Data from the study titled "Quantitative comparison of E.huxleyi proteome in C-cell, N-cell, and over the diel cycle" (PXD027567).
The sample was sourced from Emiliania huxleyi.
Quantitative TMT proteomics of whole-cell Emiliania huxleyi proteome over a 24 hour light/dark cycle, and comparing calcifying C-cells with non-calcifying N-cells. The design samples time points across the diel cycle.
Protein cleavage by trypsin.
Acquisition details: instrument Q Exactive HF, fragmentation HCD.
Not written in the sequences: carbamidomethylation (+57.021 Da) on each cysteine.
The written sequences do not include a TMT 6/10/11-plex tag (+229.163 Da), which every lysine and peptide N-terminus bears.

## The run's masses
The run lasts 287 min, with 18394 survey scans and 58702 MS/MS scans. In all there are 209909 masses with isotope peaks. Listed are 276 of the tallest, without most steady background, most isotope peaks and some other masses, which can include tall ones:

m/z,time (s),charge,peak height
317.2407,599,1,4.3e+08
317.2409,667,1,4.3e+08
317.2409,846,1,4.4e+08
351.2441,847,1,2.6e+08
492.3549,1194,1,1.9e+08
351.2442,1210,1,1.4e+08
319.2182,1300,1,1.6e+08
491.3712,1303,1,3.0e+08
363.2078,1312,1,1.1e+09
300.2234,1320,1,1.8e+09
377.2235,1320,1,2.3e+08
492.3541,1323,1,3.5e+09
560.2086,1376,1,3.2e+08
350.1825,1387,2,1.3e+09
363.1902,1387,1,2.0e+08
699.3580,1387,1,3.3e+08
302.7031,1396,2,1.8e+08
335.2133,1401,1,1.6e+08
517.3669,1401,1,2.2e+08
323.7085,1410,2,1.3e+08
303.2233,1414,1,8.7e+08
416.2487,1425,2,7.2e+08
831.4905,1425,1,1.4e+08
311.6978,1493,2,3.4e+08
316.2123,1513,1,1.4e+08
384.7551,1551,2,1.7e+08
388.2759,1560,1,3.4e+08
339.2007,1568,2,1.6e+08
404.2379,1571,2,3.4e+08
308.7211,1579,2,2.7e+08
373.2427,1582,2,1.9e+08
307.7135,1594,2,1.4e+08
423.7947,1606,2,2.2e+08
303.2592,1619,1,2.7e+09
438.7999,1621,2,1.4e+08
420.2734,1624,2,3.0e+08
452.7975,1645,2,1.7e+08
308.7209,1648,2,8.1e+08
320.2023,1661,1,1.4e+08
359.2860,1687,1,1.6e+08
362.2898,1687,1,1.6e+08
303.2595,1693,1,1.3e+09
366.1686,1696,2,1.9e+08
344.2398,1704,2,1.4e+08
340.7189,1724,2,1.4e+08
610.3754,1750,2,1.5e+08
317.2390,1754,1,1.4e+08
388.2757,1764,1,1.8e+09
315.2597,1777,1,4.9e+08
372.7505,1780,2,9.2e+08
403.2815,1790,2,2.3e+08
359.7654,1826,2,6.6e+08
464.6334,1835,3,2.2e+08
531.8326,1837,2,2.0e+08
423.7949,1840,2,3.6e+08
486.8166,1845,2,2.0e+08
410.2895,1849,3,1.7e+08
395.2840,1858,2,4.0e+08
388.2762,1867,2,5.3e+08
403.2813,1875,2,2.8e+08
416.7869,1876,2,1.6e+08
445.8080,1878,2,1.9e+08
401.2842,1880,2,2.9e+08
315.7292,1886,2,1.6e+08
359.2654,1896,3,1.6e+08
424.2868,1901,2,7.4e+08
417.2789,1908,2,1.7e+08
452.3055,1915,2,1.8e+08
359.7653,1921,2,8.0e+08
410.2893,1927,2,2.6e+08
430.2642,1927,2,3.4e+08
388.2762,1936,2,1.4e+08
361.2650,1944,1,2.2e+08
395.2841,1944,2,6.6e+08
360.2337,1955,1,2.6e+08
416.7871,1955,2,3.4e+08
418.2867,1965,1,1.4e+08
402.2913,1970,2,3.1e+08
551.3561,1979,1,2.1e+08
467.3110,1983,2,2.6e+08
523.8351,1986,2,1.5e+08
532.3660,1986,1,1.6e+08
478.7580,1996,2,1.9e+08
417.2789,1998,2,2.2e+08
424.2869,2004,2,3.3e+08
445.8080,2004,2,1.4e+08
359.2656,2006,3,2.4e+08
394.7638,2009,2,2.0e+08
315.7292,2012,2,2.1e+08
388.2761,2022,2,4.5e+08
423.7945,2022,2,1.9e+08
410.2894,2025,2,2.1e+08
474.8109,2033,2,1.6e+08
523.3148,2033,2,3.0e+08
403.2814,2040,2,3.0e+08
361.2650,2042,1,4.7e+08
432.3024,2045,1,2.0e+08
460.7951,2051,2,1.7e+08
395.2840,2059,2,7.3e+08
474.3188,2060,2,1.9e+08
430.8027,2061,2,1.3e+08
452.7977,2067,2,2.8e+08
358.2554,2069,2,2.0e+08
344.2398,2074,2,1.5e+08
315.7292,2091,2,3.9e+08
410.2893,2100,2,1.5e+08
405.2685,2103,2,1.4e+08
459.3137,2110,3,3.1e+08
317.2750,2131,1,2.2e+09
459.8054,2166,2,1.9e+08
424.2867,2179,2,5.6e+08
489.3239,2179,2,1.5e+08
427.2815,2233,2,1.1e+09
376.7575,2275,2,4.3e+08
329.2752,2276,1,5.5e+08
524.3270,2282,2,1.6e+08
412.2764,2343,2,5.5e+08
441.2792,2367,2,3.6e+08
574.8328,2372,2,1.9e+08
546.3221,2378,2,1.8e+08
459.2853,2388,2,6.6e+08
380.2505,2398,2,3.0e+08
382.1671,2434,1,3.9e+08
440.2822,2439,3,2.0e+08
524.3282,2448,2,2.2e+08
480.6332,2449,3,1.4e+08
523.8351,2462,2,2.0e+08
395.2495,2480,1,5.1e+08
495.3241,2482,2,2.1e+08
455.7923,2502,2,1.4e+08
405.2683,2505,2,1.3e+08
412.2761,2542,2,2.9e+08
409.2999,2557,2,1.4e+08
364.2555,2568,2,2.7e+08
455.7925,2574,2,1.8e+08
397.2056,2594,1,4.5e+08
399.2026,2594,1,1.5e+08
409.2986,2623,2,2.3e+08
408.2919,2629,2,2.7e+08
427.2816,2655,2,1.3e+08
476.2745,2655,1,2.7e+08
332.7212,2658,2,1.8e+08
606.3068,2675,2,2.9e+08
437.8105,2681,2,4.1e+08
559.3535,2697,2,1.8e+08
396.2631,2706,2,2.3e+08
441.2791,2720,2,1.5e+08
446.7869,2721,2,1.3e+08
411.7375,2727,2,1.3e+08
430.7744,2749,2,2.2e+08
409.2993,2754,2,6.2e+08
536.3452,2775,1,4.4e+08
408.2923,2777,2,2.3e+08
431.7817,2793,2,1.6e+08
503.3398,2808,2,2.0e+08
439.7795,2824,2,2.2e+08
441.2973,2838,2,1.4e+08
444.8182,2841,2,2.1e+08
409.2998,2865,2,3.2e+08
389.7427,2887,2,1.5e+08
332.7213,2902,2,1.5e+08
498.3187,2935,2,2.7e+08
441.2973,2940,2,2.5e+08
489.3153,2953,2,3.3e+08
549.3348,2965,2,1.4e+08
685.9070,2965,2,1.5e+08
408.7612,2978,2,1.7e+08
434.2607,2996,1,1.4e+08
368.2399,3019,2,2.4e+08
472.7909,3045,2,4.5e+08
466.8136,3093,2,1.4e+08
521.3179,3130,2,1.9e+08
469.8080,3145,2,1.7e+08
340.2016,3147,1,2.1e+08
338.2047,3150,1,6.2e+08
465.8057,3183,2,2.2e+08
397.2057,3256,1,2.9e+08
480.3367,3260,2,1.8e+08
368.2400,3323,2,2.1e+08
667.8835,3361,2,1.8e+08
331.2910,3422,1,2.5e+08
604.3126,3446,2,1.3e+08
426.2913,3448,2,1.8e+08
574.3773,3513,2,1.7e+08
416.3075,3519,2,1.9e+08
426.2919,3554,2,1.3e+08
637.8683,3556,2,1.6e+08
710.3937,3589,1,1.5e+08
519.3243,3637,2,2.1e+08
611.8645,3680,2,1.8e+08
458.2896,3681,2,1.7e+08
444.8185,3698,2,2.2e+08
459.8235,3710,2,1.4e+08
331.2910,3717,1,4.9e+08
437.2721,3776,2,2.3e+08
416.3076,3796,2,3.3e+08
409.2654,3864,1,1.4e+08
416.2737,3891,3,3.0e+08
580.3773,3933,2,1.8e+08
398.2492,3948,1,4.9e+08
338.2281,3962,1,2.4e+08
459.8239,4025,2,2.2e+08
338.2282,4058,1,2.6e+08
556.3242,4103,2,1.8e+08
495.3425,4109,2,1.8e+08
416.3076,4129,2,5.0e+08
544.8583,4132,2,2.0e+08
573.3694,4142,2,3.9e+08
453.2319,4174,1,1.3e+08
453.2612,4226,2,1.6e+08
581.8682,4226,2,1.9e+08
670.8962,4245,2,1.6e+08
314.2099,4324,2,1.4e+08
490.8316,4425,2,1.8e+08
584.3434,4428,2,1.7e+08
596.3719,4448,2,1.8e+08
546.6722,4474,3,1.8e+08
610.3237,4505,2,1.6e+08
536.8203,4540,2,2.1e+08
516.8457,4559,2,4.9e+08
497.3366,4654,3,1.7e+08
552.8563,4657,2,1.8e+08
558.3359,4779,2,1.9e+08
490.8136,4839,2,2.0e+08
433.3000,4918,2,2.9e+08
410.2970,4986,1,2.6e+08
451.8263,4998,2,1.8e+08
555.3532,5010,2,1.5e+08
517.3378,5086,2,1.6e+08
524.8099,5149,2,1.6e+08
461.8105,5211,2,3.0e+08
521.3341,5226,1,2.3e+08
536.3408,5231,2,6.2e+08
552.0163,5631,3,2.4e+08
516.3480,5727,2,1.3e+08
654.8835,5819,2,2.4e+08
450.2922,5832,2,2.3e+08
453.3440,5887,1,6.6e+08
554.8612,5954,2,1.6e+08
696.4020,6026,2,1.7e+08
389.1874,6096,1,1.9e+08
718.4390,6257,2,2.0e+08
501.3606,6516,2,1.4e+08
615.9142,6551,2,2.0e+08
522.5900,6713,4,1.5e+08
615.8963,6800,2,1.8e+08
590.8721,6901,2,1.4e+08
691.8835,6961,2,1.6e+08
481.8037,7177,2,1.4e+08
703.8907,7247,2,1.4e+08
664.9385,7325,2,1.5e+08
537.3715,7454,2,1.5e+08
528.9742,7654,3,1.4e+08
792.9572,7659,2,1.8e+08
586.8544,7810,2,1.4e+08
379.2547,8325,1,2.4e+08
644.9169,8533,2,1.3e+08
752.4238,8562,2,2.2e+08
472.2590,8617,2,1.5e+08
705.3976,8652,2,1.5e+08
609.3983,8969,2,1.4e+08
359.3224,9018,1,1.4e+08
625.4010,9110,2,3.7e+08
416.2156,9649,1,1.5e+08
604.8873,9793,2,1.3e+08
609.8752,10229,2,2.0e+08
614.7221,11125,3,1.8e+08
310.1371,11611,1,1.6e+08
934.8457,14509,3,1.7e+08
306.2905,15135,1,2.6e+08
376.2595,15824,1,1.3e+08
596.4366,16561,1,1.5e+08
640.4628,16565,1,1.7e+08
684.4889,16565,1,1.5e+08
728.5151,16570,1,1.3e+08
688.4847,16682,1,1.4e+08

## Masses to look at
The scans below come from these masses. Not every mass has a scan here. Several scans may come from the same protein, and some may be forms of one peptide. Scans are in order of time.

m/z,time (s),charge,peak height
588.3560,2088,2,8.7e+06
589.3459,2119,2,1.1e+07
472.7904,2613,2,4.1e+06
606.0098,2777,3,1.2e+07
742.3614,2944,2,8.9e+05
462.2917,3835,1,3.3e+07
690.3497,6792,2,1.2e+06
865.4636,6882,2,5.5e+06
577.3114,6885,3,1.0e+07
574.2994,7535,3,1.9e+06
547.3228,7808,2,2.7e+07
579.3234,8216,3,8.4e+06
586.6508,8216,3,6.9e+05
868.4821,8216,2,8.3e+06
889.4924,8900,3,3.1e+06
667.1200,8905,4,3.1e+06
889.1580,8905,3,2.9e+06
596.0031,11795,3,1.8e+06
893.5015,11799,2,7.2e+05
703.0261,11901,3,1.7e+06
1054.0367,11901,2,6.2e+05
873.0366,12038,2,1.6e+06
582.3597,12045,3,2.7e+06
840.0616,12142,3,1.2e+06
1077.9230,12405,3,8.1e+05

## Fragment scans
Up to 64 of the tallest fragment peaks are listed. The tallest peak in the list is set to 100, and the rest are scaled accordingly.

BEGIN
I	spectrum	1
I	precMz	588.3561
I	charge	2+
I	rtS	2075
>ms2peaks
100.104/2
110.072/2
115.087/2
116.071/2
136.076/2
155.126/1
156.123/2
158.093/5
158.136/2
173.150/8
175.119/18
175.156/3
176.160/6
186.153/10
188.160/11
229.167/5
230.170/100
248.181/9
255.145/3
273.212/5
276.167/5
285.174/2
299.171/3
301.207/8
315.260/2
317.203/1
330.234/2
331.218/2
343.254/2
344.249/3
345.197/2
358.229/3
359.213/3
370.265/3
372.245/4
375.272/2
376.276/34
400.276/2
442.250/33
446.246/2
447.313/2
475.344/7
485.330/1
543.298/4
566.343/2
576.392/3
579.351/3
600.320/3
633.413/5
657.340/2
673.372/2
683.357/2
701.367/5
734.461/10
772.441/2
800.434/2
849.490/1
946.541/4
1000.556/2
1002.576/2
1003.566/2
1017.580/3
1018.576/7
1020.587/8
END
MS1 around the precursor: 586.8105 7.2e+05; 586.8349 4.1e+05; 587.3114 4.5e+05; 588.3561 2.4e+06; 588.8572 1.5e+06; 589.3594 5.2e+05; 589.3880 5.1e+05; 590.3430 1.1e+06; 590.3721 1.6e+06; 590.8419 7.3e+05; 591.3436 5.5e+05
Shortlist:
  PDTGTVK, probability 0.99
Peak identities: 376.276 -> y1, 475.344 -> y2, 576.392 -> y3, 633.413 -> y4, 734.461 -> y5, 849.490 -> y6, 442.250 -> b2, 543.298 -> b3, 600.320 -> b4, 701.367 -> b5, 800.434 -> b6, 683.357 -> b5-H2O, 673.372 -> a5, 772.441 -> a6, 579.351 -> precursor-H2O++, 230.170 -> whole tag

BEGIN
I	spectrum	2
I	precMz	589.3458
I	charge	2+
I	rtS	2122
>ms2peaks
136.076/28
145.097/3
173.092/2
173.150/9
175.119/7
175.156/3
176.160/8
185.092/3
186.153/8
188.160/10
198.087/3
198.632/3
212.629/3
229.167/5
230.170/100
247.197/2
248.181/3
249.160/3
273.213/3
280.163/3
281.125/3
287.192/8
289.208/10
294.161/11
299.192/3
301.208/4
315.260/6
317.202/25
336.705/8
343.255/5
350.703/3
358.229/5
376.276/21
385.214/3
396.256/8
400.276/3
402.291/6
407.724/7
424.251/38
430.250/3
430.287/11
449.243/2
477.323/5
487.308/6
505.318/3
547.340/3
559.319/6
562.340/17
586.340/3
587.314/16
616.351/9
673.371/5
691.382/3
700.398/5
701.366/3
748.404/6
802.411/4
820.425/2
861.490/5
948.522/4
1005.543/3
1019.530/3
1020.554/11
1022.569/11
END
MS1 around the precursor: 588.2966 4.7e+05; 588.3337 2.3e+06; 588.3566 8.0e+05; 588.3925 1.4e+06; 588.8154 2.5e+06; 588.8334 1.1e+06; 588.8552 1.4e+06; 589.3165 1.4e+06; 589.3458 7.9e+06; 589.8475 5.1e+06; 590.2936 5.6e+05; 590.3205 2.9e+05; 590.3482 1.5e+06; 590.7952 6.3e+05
Shortlist:
  SLGEGEK, probability 0.99
Peak identities: 376.276 -> y1, 505.318 -> y2, 562.340 -> y3, 691.382 -> y4, 748.404 -> y5, 861.490 -> y6, 317.202 -> b1, 430.287 -> b2, 487.308 -> b3, 616.351 -> b4, 673.371 -> b5, 802.411 -> b6, 289.208 -> a1, 402.291 -> a2, 230.170 -> whole tag

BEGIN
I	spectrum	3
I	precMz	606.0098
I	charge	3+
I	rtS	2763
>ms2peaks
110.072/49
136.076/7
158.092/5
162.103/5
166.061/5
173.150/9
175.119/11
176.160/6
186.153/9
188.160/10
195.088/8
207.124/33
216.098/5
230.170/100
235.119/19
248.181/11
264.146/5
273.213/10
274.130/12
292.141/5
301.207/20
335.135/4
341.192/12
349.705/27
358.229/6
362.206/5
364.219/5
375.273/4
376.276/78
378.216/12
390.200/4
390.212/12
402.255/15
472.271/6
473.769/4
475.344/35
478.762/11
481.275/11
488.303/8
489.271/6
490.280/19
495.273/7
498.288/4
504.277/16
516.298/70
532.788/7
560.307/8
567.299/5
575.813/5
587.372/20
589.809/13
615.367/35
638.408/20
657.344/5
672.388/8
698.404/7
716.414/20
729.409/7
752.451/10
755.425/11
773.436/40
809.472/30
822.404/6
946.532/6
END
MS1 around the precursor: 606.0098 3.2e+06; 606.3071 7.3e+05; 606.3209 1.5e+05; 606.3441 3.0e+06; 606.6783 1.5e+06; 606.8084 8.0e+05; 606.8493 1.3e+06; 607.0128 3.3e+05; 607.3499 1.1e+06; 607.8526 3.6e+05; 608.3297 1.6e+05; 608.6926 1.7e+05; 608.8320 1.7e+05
Shortlist:
  ATNVTGPHGNYVK, probability 0.99
Peak identities: 376.276 -> y1, 475.344 -> y2, 638.408 -> y3, 752.451 -> y4, 809.472 -> y5, 946.532 -> y6, 473.769 -> y6++, 301.207 -> b1, 402.255 -> b2, 516.298 -> b3, 615.367 -> b4, 716.414 -> b5, 773.436 -> b6, 504.277 -> b8++, 532.788 -> b9++, 589.809 -> b10++, 498.288 -> b3-H2O, 698.404 -> b5-H2O, 755.425 -> b6-H2O, 495.273 -> b8-H2O++, 273.213 -> a1, 488.303 -> a3, 587.372 -> a4, 195.088 -> int(HG), 207.124 -> int(PH-CO), 216.098 -> int(TN), 235.119 -> int(PH), 292.141 -> int(GPH), 335.135 -> int(GNY), 110.072 -> imm(H), 136.076 -> imm(Y), 230.170 -> whole tag

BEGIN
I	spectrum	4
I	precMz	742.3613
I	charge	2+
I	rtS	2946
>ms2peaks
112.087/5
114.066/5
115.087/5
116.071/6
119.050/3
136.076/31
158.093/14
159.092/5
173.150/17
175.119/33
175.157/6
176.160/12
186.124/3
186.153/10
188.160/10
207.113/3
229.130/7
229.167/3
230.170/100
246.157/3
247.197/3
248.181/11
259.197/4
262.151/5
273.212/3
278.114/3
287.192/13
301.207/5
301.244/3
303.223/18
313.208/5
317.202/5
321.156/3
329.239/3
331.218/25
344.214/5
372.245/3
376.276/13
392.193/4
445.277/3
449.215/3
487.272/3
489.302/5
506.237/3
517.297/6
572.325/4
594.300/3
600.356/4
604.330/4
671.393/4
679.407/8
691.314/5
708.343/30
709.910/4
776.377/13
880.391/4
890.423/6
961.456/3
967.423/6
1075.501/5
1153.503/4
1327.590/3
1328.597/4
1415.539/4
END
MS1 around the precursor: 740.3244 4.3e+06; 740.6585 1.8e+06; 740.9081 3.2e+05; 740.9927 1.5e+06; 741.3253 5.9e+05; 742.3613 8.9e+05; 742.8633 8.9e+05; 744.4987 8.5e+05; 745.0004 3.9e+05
Shortlist:
  TWSGDNAGGYAR, probability 0.99
Peak identities: 175.119 -> y1, 246.157 -> y2, 594.300 -> y6, 708.343 -> y7, 880.391 -> y9, 967.423 -> y10, 1153.503 -> y11, 331.218 -> b1, 517.297 -> b2, 604.330 -> b3, 776.377 -> b5, 890.423 -> b6, 961.456 -> b7, 1075.501 -> b9, 158.093 -> y1-NH3, 229.130 -> y2-NH3, 392.193 -> y3-NH3, 449.215 -> y4-NH3, 506.237 -> y5-NH3, 691.314 -> y7-NH3, 303.223 -> a1, 489.302 -> a2, 278.114 -> int(GGY), 112.087 -> imm(R-NH3), 136.076 -> imm(Y), 159.092 -> imm(W), 230.170 -> whole tag

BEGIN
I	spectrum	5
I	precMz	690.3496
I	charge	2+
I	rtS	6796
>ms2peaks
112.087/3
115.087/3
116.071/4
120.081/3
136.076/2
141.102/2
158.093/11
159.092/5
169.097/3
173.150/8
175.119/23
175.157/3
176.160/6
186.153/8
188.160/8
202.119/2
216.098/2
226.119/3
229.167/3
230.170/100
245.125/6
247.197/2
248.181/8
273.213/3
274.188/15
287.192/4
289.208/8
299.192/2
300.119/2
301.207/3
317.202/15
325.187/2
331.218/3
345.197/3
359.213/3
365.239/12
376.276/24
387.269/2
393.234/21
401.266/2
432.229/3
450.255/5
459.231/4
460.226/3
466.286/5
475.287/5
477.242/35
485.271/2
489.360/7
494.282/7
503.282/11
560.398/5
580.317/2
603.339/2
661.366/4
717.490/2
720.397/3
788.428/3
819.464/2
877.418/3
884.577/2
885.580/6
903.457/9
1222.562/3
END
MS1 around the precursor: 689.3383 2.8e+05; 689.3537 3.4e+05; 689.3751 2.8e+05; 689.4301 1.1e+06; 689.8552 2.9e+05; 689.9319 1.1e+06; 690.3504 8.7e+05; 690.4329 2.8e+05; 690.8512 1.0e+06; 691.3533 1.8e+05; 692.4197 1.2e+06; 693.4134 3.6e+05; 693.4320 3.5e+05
Shortlist:
  SWWVDSGASR, probability 0.99
Peak identities: 175.119 -> y1, 477.242 -> y5, 877.418 -> y8, 317.202 -> b1, 503.282 -> b2, 788.428 -> b4, 903.457 -> b5, 158.093 -> y1-NH3, 245.125 -> y2-NH3, 459.231 -> y5-H2O, 485.271 -> b2-H2O, 289.208 -> a1, 475.287 -> a2, 661.366 -> a3, 216.098 -> int(SGA), 112.087 -> imm(R-NH3), 159.092 -> imm(W), 230.170 -> whole tag

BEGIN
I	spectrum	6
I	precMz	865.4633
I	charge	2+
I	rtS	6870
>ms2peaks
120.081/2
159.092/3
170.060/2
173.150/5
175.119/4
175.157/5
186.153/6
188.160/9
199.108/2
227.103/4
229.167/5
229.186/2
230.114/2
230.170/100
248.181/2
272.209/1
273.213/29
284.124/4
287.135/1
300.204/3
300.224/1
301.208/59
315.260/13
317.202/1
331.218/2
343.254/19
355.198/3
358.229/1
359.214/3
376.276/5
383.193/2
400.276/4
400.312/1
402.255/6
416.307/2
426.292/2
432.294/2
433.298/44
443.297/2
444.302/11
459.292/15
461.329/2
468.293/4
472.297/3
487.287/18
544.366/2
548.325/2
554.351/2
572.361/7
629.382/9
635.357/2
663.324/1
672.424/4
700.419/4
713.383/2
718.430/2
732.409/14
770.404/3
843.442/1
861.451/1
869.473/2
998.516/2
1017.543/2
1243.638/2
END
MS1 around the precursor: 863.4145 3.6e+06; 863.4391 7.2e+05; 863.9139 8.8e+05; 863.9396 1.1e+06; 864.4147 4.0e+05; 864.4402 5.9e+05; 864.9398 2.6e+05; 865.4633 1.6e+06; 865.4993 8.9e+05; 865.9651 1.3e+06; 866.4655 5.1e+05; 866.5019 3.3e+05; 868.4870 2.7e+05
Shortlist:
  AWPEGVEPSDGK, probability 0.99
Peak identities: 376.276 -> y1, 433.298 -> y2, 548.325 -> y3, 635.357 -> y4, 732.409 -> y5, 861.451 -> y6, 1017.543 -> y8, 1243.638 -> y10, 301.208 -> b1, 487.287 -> b2, 713.383 -> b4, 770.404 -> b5, 869.473 -> b6, 998.516 -> b7, 843.442 -> y6-H2O, 273.213 -> a1, 459.292 -> a2, 199.108 -> int(PE-CO), 227.103 -> int(PE), 284.124 -> int(PEG), 383.193 -> int(PEGV), 159.092 -> imm(W), 230.170 -> whole tag

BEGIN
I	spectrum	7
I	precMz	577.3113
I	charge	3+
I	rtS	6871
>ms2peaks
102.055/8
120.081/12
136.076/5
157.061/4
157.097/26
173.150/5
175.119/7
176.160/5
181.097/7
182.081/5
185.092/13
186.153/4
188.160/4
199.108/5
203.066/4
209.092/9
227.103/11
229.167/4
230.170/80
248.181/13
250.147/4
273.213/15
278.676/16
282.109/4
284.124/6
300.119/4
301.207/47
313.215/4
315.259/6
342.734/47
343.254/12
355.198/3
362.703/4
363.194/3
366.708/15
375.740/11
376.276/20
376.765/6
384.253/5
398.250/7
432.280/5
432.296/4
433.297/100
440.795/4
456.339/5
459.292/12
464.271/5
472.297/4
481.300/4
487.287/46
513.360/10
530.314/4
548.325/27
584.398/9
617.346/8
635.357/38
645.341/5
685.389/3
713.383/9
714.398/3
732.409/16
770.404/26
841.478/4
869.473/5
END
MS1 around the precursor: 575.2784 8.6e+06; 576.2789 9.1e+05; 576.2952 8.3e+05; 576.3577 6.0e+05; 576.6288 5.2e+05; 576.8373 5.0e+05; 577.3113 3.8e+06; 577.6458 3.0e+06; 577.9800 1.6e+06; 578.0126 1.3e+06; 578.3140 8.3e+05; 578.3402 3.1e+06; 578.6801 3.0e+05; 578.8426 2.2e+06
The same neutral mass as scan 6, in a different charge state and at about the same time. Recurring here: scan 6's b4, b5, b6, y1, y2, y3, y4 and y5.
Shortlist:
  AWPEGVEPSDGK, probability 0.99
Peak identities: 376.276 -> y1, 433.297 -> y2, 548.325 -> y3, 635.357 -> y4, 732.409 -> y5, 366.708 -> y5++, 301.207 -> b1, 487.287 -> b2, 713.383 -> b4, 770.404 -> b5, 869.473 -> b6, 530.314 -> y3-H2O, 617.346 -> y4-H2O, 714.398 -> y5-H2O, 273.213 -> a1, 459.292 -> a2, 685.389 -> a4, 841.478 -> a6, 157.097 -> int(GV), 185.092 -> int(PS), 199.108 -> int(PE-CO), 203.066 -> int(SD), 209.092 -> int(PE-H2O), 227.103 -> int(PE), 282.109 -> int(PSD-H2O), 284.124 -> int(PEG), 300.119 -> int(PSD), 102.055 -> imm(E), 230.170 -> whole tag

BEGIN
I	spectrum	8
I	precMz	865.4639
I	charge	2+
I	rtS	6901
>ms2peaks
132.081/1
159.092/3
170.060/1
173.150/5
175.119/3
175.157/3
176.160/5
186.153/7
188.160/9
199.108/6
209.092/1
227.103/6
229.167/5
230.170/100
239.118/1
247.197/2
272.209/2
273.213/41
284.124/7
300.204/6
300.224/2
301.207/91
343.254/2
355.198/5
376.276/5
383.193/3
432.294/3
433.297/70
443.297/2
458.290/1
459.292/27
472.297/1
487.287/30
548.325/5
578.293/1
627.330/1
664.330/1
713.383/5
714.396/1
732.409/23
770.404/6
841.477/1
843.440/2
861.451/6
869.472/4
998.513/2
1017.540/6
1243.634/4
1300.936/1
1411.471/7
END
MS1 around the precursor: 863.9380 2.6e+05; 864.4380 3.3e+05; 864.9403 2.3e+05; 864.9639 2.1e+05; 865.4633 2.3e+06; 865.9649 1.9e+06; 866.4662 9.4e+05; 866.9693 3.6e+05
The same neutral mass as scan 7, at another charge and at about the same time. The peaks in common include that scan's b2, b4, b5, b6, y1, y2, y3 and y5.
Shortlist:
  AWPEGVEPSDGK, probability 0.99
Peak identities: 376.276 -> y1, 433.297 -> y2, 548.325 -> y3, 732.409 -> y5, 861.451 -> y6, 1017.540 -> y8, 1243.634 -> y10, 301.207 -> b1, 487.287 -> b2, 713.383 -> b4, 770.404 -> b5, 869.472 -> b6, 998.513 -> b7, 714.396 -> y5-H2O, 843.440 -> y6-H2O, 273.213 -> a1, 459.292 -> a2, 841.477 -> a6, 199.108 -> int(PE-CO), 209.092 -> int(PE-H2O), 227.103 -> int(PE), 284.124 -> int(PEG), 383.193 -> int(PEGV), 159.092 -> imm(W), 230.170 -> whole tag

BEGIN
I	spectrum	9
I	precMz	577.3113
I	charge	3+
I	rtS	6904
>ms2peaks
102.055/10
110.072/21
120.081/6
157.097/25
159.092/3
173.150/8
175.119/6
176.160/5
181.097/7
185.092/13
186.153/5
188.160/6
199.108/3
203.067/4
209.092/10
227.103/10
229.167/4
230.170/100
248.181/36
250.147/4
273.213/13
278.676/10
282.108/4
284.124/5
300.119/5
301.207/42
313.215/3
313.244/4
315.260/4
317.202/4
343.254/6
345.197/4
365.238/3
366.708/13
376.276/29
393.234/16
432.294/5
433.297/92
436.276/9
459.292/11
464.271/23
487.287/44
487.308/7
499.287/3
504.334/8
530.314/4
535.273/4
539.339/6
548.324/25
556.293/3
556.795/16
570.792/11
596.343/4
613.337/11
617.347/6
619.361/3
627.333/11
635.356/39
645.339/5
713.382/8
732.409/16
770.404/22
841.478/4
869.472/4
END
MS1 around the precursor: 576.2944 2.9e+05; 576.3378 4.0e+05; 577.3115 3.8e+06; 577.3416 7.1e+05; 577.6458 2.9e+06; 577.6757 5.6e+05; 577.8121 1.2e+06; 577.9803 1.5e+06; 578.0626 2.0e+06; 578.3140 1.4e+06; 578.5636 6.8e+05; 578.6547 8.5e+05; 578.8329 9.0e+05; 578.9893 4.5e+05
The same precursor as scan 7. Shared peaks include scan 7's b5, b6, y1, y2, y3, y4, y5 and y5++.
Shortlist:
  AWPEGVEPSDGK, probability 0.99
Peak identities: 376.276 -> y1, 433.297 -> y2, 548.324 -> y3, 635.356 -> y4, 732.409 -> y5, 366.708 -> y5++, 301.207 -> b1, 487.287 -> b2, 713.382 -> b4, 770.404 -> b5, 869.472 -> b6, 530.314 -> y3-H2O, 617.347 -> y4-H2O, 273.213 -> a1, 459.292 -> a2, 841.478 -> a6, 157.097 -> int(GV), 185.092 -> int(PS), 199.108 -> int(PE-CO), 203.067 -> int(SD), 209.092 -> int(PE-H2O), 227.103 -> int(PE), 282.108 -> int(PSD-H2O), 284.124 -> int(PEG), 300.119 -> int(PSD), 102.055 -> imm(E), 159.092 -> imm(W), 230.170 -> whole tag

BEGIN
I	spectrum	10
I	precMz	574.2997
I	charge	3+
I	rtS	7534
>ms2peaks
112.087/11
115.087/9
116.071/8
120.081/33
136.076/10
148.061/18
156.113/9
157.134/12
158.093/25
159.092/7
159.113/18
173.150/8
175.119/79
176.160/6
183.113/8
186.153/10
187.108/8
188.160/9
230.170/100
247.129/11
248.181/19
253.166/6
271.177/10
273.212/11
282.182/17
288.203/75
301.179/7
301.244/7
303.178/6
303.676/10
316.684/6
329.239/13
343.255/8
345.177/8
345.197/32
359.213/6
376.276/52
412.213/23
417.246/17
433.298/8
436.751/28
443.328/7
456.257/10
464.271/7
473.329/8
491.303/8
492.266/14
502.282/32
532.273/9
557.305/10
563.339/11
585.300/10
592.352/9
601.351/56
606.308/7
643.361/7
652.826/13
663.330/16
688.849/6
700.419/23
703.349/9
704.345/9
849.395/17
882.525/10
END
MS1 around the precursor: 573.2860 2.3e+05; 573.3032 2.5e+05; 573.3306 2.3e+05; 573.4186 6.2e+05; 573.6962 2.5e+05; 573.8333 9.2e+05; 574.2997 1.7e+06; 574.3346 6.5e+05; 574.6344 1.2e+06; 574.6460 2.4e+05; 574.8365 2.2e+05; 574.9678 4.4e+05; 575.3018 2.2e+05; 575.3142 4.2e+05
Shortlist:
  DFNGADAIRDELR, probability 0.99
Peak identities: 175.119 -> y1, 288.203 -> y2, 417.246 -> y3, 532.273 -> y4, 436.751 -> y7++, 688.849 -> y12++, 345.197 -> b1, 492.266 -> b2, 606.308 -> b3, 663.330 -> b4, 849.395 -> b6, 652.826 -> b10++, 158.093 -> y1-NH3, 271.177 -> y2-NH3, 464.271 -> a2, 456.257 -> int(DAIR), 112.087 -> imm(R-NH3), 120.081 -> imm(F), 230.170 -> whole tag

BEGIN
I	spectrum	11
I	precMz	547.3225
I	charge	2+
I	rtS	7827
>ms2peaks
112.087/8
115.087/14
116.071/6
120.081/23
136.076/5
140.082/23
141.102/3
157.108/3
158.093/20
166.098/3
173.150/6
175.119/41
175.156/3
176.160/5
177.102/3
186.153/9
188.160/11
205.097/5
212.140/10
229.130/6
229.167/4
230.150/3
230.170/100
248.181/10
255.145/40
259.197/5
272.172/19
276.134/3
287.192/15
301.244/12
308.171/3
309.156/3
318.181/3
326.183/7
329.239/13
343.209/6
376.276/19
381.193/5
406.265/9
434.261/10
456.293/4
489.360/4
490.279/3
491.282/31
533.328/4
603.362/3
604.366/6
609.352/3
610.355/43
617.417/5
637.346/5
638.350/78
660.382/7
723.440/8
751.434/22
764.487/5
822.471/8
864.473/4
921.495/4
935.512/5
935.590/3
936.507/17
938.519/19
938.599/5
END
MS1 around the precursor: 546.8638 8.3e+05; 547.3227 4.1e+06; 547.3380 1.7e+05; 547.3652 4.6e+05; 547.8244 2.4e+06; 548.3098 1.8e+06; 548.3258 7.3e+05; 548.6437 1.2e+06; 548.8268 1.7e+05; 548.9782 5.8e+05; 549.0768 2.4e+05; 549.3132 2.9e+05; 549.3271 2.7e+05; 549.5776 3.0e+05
Shortlist:
  GFGFIAPR, probability 0.99
Peak identities: 175.119 -> y1, 272.172 -> y2, 343.209 -> y3, 456.293 -> y4, 603.362 -> y5, 660.382 -> y6, 287.192 -> b1, 434.261 -> b2, 491.282 -> b3, 638.350 -> b4, 751.434 -> b5, 822.471 -> b6, 157.108 -> y1-H2O, 158.093 -> y1-NH3, 255.145 -> y2-NH3, 326.183 -> y3-NH3, 259.197 -> a1, 406.265 -> a2, 610.355 -> a4, 723.440 -> a5, 177.102 -> int(FG-CO), 205.097 -> int(FG), 318.181 -> int(GFI), 112.087 -> imm(R-NH3), 120.081 -> imm(F), 230.170 -> whole tag

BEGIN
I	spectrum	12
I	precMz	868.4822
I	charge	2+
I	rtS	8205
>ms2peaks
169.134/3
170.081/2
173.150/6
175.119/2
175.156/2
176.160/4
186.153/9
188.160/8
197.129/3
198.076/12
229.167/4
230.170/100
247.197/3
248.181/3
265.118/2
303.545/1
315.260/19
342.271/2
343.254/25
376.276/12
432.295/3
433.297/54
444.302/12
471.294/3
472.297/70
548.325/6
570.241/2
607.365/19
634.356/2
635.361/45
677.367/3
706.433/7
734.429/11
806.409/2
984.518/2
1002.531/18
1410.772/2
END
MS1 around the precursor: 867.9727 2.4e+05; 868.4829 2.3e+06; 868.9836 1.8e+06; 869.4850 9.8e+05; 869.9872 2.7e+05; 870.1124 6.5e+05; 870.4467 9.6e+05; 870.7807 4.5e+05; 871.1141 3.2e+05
Shortlist:
  IEYVPVEEDGK, probability 0.99
Peak identities: 376.276 -> y1, 433.297 -> y2, 548.325 -> y3, 677.367 -> y4, 806.409 -> y5, 1002.531 -> y7, 343.254 -> b1, 472.297 -> b2, 635.361 -> b3, 734.429 -> b4, 984.518 -> y7-H2O, 315.260 -> a1, 444.302 -> a2, 607.365 -> a3, 706.433 -> a4, 169.134 -> int(VP-CO), 197.129 -> int(VP), 570.241 -> int(PVEED), 230.170 -> whole tag

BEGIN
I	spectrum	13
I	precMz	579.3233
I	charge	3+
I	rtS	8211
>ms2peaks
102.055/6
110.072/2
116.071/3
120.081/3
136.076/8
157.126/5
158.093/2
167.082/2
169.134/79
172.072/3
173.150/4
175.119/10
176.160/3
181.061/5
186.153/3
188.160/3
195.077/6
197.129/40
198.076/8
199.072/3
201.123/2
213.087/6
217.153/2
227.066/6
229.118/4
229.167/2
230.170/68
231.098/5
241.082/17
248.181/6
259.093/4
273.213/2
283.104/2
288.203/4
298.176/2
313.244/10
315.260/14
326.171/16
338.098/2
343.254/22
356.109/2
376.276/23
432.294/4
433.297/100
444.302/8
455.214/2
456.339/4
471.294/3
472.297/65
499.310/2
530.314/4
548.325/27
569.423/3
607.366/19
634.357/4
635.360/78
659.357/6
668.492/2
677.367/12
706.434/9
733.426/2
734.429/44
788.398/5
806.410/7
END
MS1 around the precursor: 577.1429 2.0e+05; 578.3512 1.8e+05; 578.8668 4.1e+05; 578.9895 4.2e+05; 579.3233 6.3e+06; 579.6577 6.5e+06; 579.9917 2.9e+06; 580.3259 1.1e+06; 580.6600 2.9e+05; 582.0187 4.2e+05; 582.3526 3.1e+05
The same neutral mass as scan 12, in a different charge state and at about the same time. Shared peaks include that scan's b2, b3, b4, y1, y2, y3, y4 and y5.
Shortlist:
  IEYVPVEEDGK, probability 0.99
Peak identities: 376.276 -> y1, 433.297 -> y2, 217.153 -> y2++, 548.325 -> y3, 677.367 -> y4, 806.410 -> y5, 343.254 -> b1, 472.297 -> b2, 635.360 -> b3, 734.429 -> b4, 530.314 -> y3-H2O, 659.357 -> y4-H2O, 788.398 -> y5-H2O, 315.260 -> a1, 444.302 -> a2, 607.366 -> a3, 706.434 -> a4, 169.134 -> int(VP-CO), 197.129 -> int(VP), 201.123 -> int(VE-CO), 229.118 -> int(VE), 231.098 -> int(EE-CO), 241.082 -> int(EE-H2O), 259.093 -> int(EE), 326.171 -> int(PVE), 455.214 -> int(PVEE), 102.055 -> imm(E), 136.076 -> imm(Y), 230.170 -> whole tag

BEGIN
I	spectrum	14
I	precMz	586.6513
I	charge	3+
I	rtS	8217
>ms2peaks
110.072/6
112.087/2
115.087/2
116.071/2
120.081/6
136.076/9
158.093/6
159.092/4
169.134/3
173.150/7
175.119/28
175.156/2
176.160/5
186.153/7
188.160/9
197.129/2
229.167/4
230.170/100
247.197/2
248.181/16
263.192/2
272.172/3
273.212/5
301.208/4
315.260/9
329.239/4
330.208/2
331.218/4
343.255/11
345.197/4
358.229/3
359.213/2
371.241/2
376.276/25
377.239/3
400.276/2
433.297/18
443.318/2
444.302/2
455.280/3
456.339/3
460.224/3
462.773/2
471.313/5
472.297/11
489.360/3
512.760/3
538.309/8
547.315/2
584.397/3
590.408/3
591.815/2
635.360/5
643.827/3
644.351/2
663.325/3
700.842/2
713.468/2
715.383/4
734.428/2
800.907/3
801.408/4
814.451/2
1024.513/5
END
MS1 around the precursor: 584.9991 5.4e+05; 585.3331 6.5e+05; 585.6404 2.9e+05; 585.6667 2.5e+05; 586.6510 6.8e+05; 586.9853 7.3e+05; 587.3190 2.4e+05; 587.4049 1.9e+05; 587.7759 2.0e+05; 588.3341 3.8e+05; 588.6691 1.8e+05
Compared with scan 12, the neutral mass is about 21.98 Da heavier. Recurring here: that scan's b1, b2, b3, b4, y1 and y2. Shifted by that mass: that scan's y7 to 1024.513.
Shortlist:
  IEYVPVEEDGK + a sodium ion in place of a proton (+21.982 Da) (site open), probability 0.90
Peak identities: 376.276 -> y1, 433.297 -> y2, 1024.513 -> y7, 512.760 -> y7++, 643.827 -> y9++, 343.255 -> b1, 472.297 -> b2, 635.360 -> b3, 734.428 -> b4, 315.260 -> a1, 444.302 -> a2, 136.076 -> imm(Y), 230.170 -> whole tag

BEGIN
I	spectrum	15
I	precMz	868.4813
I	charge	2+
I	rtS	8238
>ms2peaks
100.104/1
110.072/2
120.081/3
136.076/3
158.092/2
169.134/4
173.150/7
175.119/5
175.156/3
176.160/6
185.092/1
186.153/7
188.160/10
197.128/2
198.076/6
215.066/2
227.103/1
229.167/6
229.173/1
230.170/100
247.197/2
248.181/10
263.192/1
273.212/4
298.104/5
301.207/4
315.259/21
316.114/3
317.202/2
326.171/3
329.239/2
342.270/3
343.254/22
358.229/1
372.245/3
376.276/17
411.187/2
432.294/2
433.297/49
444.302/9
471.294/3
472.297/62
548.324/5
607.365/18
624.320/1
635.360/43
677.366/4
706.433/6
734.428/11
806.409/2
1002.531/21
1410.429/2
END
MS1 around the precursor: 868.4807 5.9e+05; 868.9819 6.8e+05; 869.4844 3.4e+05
Same neutral mass as scan 13, at another charge and at about the same time. Shared peaks include that scan's b2, b3, b4, y1, y2, y3, y4 and y5.
Shortlist:
  IEYVPVEEDGK, probability 0.99
Peak identities: 376.276 -> y1, 433.297 -> y2, 548.324 -> y3, 677.366 -> y4, 806.409 -> y5, 1002.531 -> y7, 343.254 -> b1, 472.297 -> b2, 635.360 -> b3, 734.428 -> b4, 624.320 -> y9-NH3++, 315.259 -> a1, 444.302 -> a2, 607.365 -> a3, 706.433 -> a4, 169.134 -> int(VP-CO), 197.128 -> int(VP), 326.171 -> int(PVE), 136.076 -> imm(Y), 230.170 -> whole tag

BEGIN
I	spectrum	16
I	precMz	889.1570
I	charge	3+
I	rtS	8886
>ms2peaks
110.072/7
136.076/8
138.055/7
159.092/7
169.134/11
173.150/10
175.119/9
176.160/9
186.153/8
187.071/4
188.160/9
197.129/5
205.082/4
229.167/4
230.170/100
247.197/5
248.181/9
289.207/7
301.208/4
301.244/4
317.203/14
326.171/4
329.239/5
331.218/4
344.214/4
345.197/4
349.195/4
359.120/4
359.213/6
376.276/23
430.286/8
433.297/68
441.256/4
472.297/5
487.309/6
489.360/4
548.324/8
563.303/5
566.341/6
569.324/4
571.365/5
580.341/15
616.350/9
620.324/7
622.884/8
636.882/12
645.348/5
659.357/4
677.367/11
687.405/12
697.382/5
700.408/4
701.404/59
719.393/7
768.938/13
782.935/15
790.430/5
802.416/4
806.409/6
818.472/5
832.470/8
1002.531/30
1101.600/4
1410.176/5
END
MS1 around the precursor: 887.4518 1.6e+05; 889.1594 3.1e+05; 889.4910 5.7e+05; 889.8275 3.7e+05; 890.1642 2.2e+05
Relative to scan 12, the neutral mass is about 929.50 Da heavier. The peaks in common include scan 12's y1, y2, y3, y4, y5 and y7.
Shortlist:
  SLGEGEKIEYVPVEEDGK, probability 0.99
Peak identities: 376.276 -> y1, 433.297 -> y2, 548.324 -> y3, 677.367 -> y4, 806.409 -> y5, 1002.531 -> y7, 1101.600 -> y8, 317.203 -> b1, 430.286 -> b2, 487.309 -> b3, 616.350 -> b4, 802.416 -> b6, 580.341 -> b7++, 636.882 -> b8++, 701.404 -> b9++, 782.935 -> b10++, 832.470 -> b11++, 659.357 -> y4-H2O, 289.207 -> a1, 169.134 -> int(VP-CO), 187.071 -> int(GE), 197.129 -> int(VP), 326.171 -> int(PVE), 136.076 -> imm(Y), 230.170 -> whole tag

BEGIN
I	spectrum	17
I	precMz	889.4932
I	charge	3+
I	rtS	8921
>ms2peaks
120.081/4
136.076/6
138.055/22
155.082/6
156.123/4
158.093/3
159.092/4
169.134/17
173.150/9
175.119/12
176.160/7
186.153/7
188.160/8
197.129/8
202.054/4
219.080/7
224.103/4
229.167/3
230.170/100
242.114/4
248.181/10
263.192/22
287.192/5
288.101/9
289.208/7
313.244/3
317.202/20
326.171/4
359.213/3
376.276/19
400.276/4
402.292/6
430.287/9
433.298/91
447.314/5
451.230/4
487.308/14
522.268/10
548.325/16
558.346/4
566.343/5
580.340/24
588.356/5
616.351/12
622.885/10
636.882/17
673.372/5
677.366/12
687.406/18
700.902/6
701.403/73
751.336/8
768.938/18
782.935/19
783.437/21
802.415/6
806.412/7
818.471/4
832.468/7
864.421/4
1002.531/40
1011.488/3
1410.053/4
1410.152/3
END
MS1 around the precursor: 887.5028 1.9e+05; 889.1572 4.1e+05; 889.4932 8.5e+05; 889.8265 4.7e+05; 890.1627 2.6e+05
Shortlist:
  SLGEGEKIEYVPVEEDGK with an M+1 precursor, probability 0.99
Peak identities: 376.276 -> y1, 433.298 -> y2, 548.325 -> y3, 677.366 -> y4, 806.412 -> y5, 1002.531 -> y7, 317.202 -> b1, 430.287 -> b2, 487.308 -> b3, 616.351 -> b4, 673.372 -> b5, 802.415 -> b6, 580.340 -> b7++, 636.882 -> b8++, 701.403 -> b9++, 782.935 -> b10++, 832.468 -> b11++, 289.208 -> a1, 402.292 -> a2, 588.356 -> a4, 169.134 -> int(VP-CO), 197.129 -> int(VP), 326.171 -> int(PVE), 136.076 -> imm(Y), 230.170 -> whole tag, 783.437 -> b10++ isotope

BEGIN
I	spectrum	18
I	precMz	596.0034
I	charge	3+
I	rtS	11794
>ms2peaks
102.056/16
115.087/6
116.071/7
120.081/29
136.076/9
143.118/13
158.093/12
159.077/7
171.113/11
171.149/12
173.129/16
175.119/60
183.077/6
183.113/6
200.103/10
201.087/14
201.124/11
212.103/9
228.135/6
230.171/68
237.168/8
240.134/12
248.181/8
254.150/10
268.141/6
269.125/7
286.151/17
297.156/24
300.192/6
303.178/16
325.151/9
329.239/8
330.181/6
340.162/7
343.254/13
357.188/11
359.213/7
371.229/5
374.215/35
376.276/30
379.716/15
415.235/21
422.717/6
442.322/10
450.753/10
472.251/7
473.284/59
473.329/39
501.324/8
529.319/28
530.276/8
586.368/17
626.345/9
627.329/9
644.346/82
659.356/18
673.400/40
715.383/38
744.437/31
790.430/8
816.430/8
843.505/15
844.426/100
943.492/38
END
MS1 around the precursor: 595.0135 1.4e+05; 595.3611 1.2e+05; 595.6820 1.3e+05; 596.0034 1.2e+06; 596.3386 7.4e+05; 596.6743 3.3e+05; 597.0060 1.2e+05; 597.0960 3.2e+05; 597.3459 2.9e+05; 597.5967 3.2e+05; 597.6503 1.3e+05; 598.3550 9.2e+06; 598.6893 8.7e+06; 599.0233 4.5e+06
Shortlist:
  EGLDAEVVASLVAQR, probability 0.99
Peak identities: 175.119 -> y1, 303.178 -> y2, 374.215 -> y3, 473.284 -> y4, 586.368 -> y5, 673.400 -> y6, 744.437 -> y7, 843.505 -> y8, 359.213 -> b1, 529.319 -> b3, 644.346 -> b4, 715.383 -> b5, 844.426 -> b6, 943.492 -> b7, 158.093 -> y1-NH3, 286.151 -> y2-NH3, 357.188 -> y3-NH3, 501.324 -> a3, 816.430 -> a6, 143.118 -> int(GL-CO), 159.077 -> int(AS), 171.113 -> int(GL), 173.129 -> int(SL-CO), 183.077 -> int(AE-H2O), 183.113 -> int(SL-H2O), 200.103 -> int(AQ), 201.087 -> int(AE), 201.124 -> int(SL), 300.192 -> int(SLV), 371.229 -> int(VASL), 102.056 -> imm(E), 230.171 -> whole tag

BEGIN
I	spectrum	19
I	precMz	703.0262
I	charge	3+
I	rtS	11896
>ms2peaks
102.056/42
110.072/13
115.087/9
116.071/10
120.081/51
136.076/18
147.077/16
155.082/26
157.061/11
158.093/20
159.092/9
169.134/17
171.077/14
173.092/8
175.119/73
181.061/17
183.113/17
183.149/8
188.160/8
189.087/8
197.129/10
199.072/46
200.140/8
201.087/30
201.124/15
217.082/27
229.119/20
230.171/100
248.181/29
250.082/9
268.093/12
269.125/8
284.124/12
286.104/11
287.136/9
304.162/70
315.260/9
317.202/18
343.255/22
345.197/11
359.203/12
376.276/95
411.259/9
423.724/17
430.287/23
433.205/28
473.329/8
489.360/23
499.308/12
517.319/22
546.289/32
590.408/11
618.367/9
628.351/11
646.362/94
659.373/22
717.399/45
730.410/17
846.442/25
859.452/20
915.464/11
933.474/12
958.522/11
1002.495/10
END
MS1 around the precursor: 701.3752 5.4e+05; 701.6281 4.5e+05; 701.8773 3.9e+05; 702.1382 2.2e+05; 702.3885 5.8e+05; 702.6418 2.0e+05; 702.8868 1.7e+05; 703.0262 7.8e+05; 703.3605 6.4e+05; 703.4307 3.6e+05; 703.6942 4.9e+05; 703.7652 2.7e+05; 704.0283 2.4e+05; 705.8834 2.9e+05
Shortlist:
  SLSEAESSEVEALLEER, probability 0.99
Peak identities: 175.119 -> y1, 304.162 -> y2, 433.205 -> y3, 546.289 -> y4, 659.373 -> y5, 730.410 -> y6, 859.452 -> y7, 958.522 -> y8, 317.202 -> b1, 430.287 -> b2, 517.319 -> b3, 646.362 -> b4, 717.399 -> b5, 846.442 -> b6, 933.474 -> b7, 158.093 -> y1-NH3, 287.136 -> y2-NH3, 499.308 -> b3-H2O, 628.351 -> b4-H2O, 915.464 -> b7-H2O, 1002.495 -> b8-H2O, 618.367 -> a4, 173.092 -> int(EA-CO), 183.113 -> int(LS-H2O), 189.087 -> int(SE-CO), 199.072 -> int(SE-H2O), 201.087 -> int(EA), 201.124 -> int(LS), 217.082 -> int(SE), 229.119 -> int(EV), 102.056 -> imm(E), 230.171 -> whole tag

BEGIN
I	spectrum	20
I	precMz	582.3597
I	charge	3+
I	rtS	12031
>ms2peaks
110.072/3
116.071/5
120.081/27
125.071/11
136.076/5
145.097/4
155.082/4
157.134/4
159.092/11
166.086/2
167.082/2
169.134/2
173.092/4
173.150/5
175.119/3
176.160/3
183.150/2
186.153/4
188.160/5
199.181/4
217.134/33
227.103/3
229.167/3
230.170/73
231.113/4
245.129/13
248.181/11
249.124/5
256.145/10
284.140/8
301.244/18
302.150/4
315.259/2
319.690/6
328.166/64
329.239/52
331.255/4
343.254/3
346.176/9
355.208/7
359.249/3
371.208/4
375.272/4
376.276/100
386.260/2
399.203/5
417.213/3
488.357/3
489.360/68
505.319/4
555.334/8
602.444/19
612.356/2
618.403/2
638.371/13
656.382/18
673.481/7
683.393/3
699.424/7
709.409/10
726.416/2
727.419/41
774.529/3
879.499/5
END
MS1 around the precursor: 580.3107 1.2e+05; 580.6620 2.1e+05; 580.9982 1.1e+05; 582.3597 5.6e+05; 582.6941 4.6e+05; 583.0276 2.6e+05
Shortlist:
  VPETAPFTALIK, probability 0.99
Peak identities: 376.276 -> y1, 489.360 -> y2, 602.444 -> y3, 673.481 -> y4, 774.529 -> y5, 329.239 -> b1, 555.334 -> b3, 656.382 -> b4, 727.419 -> b5, 359.249 -> y1-NH3, 638.371 -> b4-H2O, 709.409 -> b5-H2O, 301.244 -> a1, 699.424 -> a5, 145.097 -> int(TA-CO), 155.082 -> int(TA-H2O), 173.092 -> int(TA), 217.134 -> int(PF-CO), 227.103 -> int(PE), 231.113 -> int(FT-H2O), 245.129 -> int(PF), 249.124 -> int(FT), 328.166 -> int(PFT-H2O), 346.176 -> int(PFT), 417.213 -> int(TAPF), 120.081 -> imm(F), 230.170 -> whole tag

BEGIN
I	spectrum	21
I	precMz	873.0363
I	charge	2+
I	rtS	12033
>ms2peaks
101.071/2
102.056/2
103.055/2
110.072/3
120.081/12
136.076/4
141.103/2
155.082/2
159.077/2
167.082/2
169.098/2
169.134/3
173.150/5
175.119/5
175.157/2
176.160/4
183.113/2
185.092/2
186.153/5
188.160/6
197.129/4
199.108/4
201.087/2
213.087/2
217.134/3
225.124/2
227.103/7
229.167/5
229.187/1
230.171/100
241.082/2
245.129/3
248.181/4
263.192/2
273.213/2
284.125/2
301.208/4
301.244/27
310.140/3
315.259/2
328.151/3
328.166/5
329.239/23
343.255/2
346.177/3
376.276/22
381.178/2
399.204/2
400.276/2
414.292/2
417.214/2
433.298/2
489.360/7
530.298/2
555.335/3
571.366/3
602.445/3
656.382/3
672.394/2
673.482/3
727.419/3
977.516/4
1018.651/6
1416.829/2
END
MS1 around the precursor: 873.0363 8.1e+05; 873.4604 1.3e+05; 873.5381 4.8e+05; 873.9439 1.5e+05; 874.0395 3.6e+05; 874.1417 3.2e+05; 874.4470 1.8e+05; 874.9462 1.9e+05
Same neutral mass as scan 20, in a different charge state and at about the same time. Shared peaks include scan 20's b1, b3, b4, b5, y1, y2, y3 and y4.
Shortlist:
  VPETAPFTALIK, probability 0.99
Peak identities: 376.276 -> y1, 489.360 -> y2, 602.445 -> y3, 673.482 -> y4, 1018.651 -> y7, 1416.829 -> y11, 329.239 -> b1, 555.335 -> b3, 656.382 -> b4, 727.419 -> b5, 301.244 -> a1, 310.140 -> int(PET-H2O), 328.151 -> int(PET), 328.166 -> int(PFT-H2O), 346.177 -> int(PFT), 417.214 -> int(TAPF), 530.298 -> int(PFTAL), 102.056 -> imm(E), 120.081 -> imm(F), 230.171 -> whole tag

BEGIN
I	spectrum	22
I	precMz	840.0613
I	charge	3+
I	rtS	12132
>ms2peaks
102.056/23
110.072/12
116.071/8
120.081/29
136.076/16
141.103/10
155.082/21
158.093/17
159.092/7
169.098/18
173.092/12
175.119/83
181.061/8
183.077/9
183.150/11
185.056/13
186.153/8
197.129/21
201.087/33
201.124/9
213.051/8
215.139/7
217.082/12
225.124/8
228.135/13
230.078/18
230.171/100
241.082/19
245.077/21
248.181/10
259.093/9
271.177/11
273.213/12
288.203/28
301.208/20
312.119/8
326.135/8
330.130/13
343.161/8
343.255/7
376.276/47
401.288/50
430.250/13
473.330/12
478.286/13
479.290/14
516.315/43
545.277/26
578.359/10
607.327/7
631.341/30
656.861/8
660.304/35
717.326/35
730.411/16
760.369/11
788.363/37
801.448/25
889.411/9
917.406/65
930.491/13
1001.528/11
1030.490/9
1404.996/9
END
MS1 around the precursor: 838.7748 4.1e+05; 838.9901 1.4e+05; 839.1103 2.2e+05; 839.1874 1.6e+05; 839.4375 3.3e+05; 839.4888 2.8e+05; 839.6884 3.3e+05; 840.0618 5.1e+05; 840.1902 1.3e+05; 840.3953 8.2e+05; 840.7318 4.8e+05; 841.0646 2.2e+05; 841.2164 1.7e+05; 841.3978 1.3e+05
Shortlist:
  AEDDGAELNDEEAEAVDDLLR, probability 0.99
Peak identities: 175.119 -> y1, 288.203 -> y2, 401.288 -> y3, 516.315 -> y4, 631.341 -> y5, 730.411 -> y6, 801.448 -> y7, 930.491 -> y8, 1001.528 -> y9, 301.208 -> b1, 430.250 -> b2, 545.277 -> b3, 660.304 -> b4, 717.326 -> b5, 788.363 -> b6, 917.406 -> b7, 1030.490 -> b8, 158.093 -> y1-NH3, 271.177 -> y2-NH3, 273.213 -> a1, 760.369 -> a6, 889.411 -> a7, 173.092 -> int(AE-CO), 183.077 -> int(AE-H2O), 201.087 -> int(AE), 217.082 -> int(ED-CO), 228.135 -> int(LN), 230.078 -> int(ND), 241.082 -> int(EE-H2O), 245.077 -> int(ED), 259.093 -> int(EE), 312.119 -> int(EEA-H2O), 330.130 -> int(EEA), 343.161 -> int(LND), 102.056 -> imm(E), 230.171 -> whole tag

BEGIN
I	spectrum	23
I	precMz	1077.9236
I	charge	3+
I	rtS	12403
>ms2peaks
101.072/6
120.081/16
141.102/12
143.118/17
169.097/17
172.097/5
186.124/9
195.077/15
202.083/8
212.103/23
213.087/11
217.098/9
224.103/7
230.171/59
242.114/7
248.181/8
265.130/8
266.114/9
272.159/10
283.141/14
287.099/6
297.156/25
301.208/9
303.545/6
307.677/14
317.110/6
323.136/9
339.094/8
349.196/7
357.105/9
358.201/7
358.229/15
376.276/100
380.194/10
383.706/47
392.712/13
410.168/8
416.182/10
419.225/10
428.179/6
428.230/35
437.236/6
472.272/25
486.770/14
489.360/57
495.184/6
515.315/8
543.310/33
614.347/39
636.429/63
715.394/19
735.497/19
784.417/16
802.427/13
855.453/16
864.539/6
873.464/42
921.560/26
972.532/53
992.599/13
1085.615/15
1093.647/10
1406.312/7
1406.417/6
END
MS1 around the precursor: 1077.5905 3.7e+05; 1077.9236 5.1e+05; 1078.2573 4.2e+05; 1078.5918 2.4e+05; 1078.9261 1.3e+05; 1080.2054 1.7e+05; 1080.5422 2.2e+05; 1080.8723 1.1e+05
Shortlist:
  QNAATSAVISNDGVGINPAQTAGEVFLK with an M+1 precursor, probability 0.98
Peak identities: 376.276 -> y1, 489.360 -> y2, 636.429 -> y3, 735.497 -> y4, 864.539 -> y5, 921.560 -> y6, 992.599 -> y7, 1093.647 -> y8, 358.229 -> b1, 472.272 -> b2, 543.310 -> b3, 614.347 -> b4, 715.394 -> b5, 802.427 -> b6, 873.464 -> b7, 972.532 -> b8, 1085.615 -> b9, 784.417 -> b6-H2O, 855.453 -> b7-H2O, 515.315 -> a3, 141.102 -> int(PA-CO), 169.097 -> int(PA), 202.083 -> int(SN), 212.103 -> int(NP), 283.141 -> int(NPA), 287.099 -> int(NDG), 297.156 -> int(PAQ), 317.110 -> int(SND), 101.072 -> imm(Q), 120.081 -> imm(F), 230.171 -> whole tag

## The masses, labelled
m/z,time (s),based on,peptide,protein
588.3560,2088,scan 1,PDTGTVK,CSD domain-containing protein (R1F6X1)
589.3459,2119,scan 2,SLGEGEK,CSD domain-containing protein (R1F6X1)
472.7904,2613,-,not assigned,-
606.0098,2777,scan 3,ATNVTGPHGNYVK,CSD domain-containing protein (R1F6X1)
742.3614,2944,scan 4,TWSGDNAGGYAR,Cysteinyl-tRNA ligase anticodon binding domain-containing protein (A0A7S3SP76)
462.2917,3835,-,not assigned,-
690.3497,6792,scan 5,SWWVDSGASR,Cysteinyl-tRNA ligase anticodon binding domain-containing protein (A0A7S3SP76)
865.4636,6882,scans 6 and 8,AWPEGVEPSDGK,CSD domain-containing protein (R1F6X1)
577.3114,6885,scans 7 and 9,AWPEGVEPSDGK,CSD domain-containing protein (R1F6X1)
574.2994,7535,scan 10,DFNGADAIRDELR,Cysteinyl-tRNA ligase anticodon binding domain-containing protein (A0A7S3SP76)
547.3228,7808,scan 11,GFGFIAPR,CSD domain-containing protein (R1F6X1)
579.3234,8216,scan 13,IEYVPVEEDGK,CSD domain-containing protein (R1F6X1)
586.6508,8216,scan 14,"IEYVPVEEDGK, carrying a sodium ion in place of a proton (+21.982 Da) at an undetermined site",CSD domain-containing protein (R1F6X1)
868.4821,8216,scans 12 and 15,IEYVPVEEDGK,CSD domain-containing protein (R1F6X1)
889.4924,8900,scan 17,SLGEGEKIEYVPVEEDGK with an M+1 precursor,CSD domain-containing protein (R1F6X1)
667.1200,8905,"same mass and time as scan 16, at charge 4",SLGEGEKIEYVPVEEDGK,CSD domain-containing protein (R1F6X1)
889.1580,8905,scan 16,SLGEGEKIEYVPVEEDGK,CSD domain-containing protein (R1F6X1)
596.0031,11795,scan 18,EGLDAEVVASLVAQR,Cysteinyl-tRNA ligase anticodon binding domain-containing protein (A0A7S3SP76)
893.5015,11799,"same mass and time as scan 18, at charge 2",EGLDAEVVASLVAQR,Cysteinyl-tRNA ligase anticodon binding domain-containing protein (A0A7S3SP76)
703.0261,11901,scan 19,SLSEAESSEVEALLEER,Cysteinyl-tRNA ligase anticodon binding domain-containing protein (A0A7S3SP76)
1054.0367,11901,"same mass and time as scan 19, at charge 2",SLSEAESSEVEALLEER,Cysteinyl-tRNA ligase anticodon binding domain-containing protein (A0A7S3SP76)
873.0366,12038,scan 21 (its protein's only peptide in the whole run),VPETAPFTALIK,Ubiquitin-fold modifier 1 (R1E3C2) (rests on one peptide)
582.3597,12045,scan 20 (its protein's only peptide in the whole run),VPETAPFTALIK,Ubiquitin-fold modifier 1 (R1E3C2) (rests on one peptide)
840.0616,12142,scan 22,AEDDGAELNDEEAEAVDDLLR,Cysteinyl-tRNA ligase anticodon binding domain-containing protein (A0A7S3SP76)
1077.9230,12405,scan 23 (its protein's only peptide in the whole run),QNAATSAVISNDGVGINPAQTAGEVFLK with an M+1 precursor,Ubiquitin-fold modifier 1 (R1E3C2) (rests on one peptide)

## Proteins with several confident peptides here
- Scans 1, 2, 3, 6, 7, 8, 9, 11, 12, 13, 14, 15, 16 and 17: 7 peptides of CSD domain-containing protein (EMIHUDRAFT_434382, R1F6X1). These scans cover residues 2-8, 42-59, 62-74, 93-104 and 117-124 of its 189 residues.
- Scans 4, 5, 10, 18, 19 and 22: 6 peptides of Cysteinyl-tRNA ligase anticodon binding domain-containing protein (EHUX00137_LOCUS24218, A0A7S3SP76). These scans cover residues 45-61, 146-158, 171-180, 287-307, 363-377 and 409-420 of its 476 residues.
- Scans 20, 21 and 23: 2 peptides of Ubiquitin-fold modifier 1 (EMIHUDRAFT_414385, R1E3C2). These scans cover residues 27-38 and 46-73 of its 87 residues.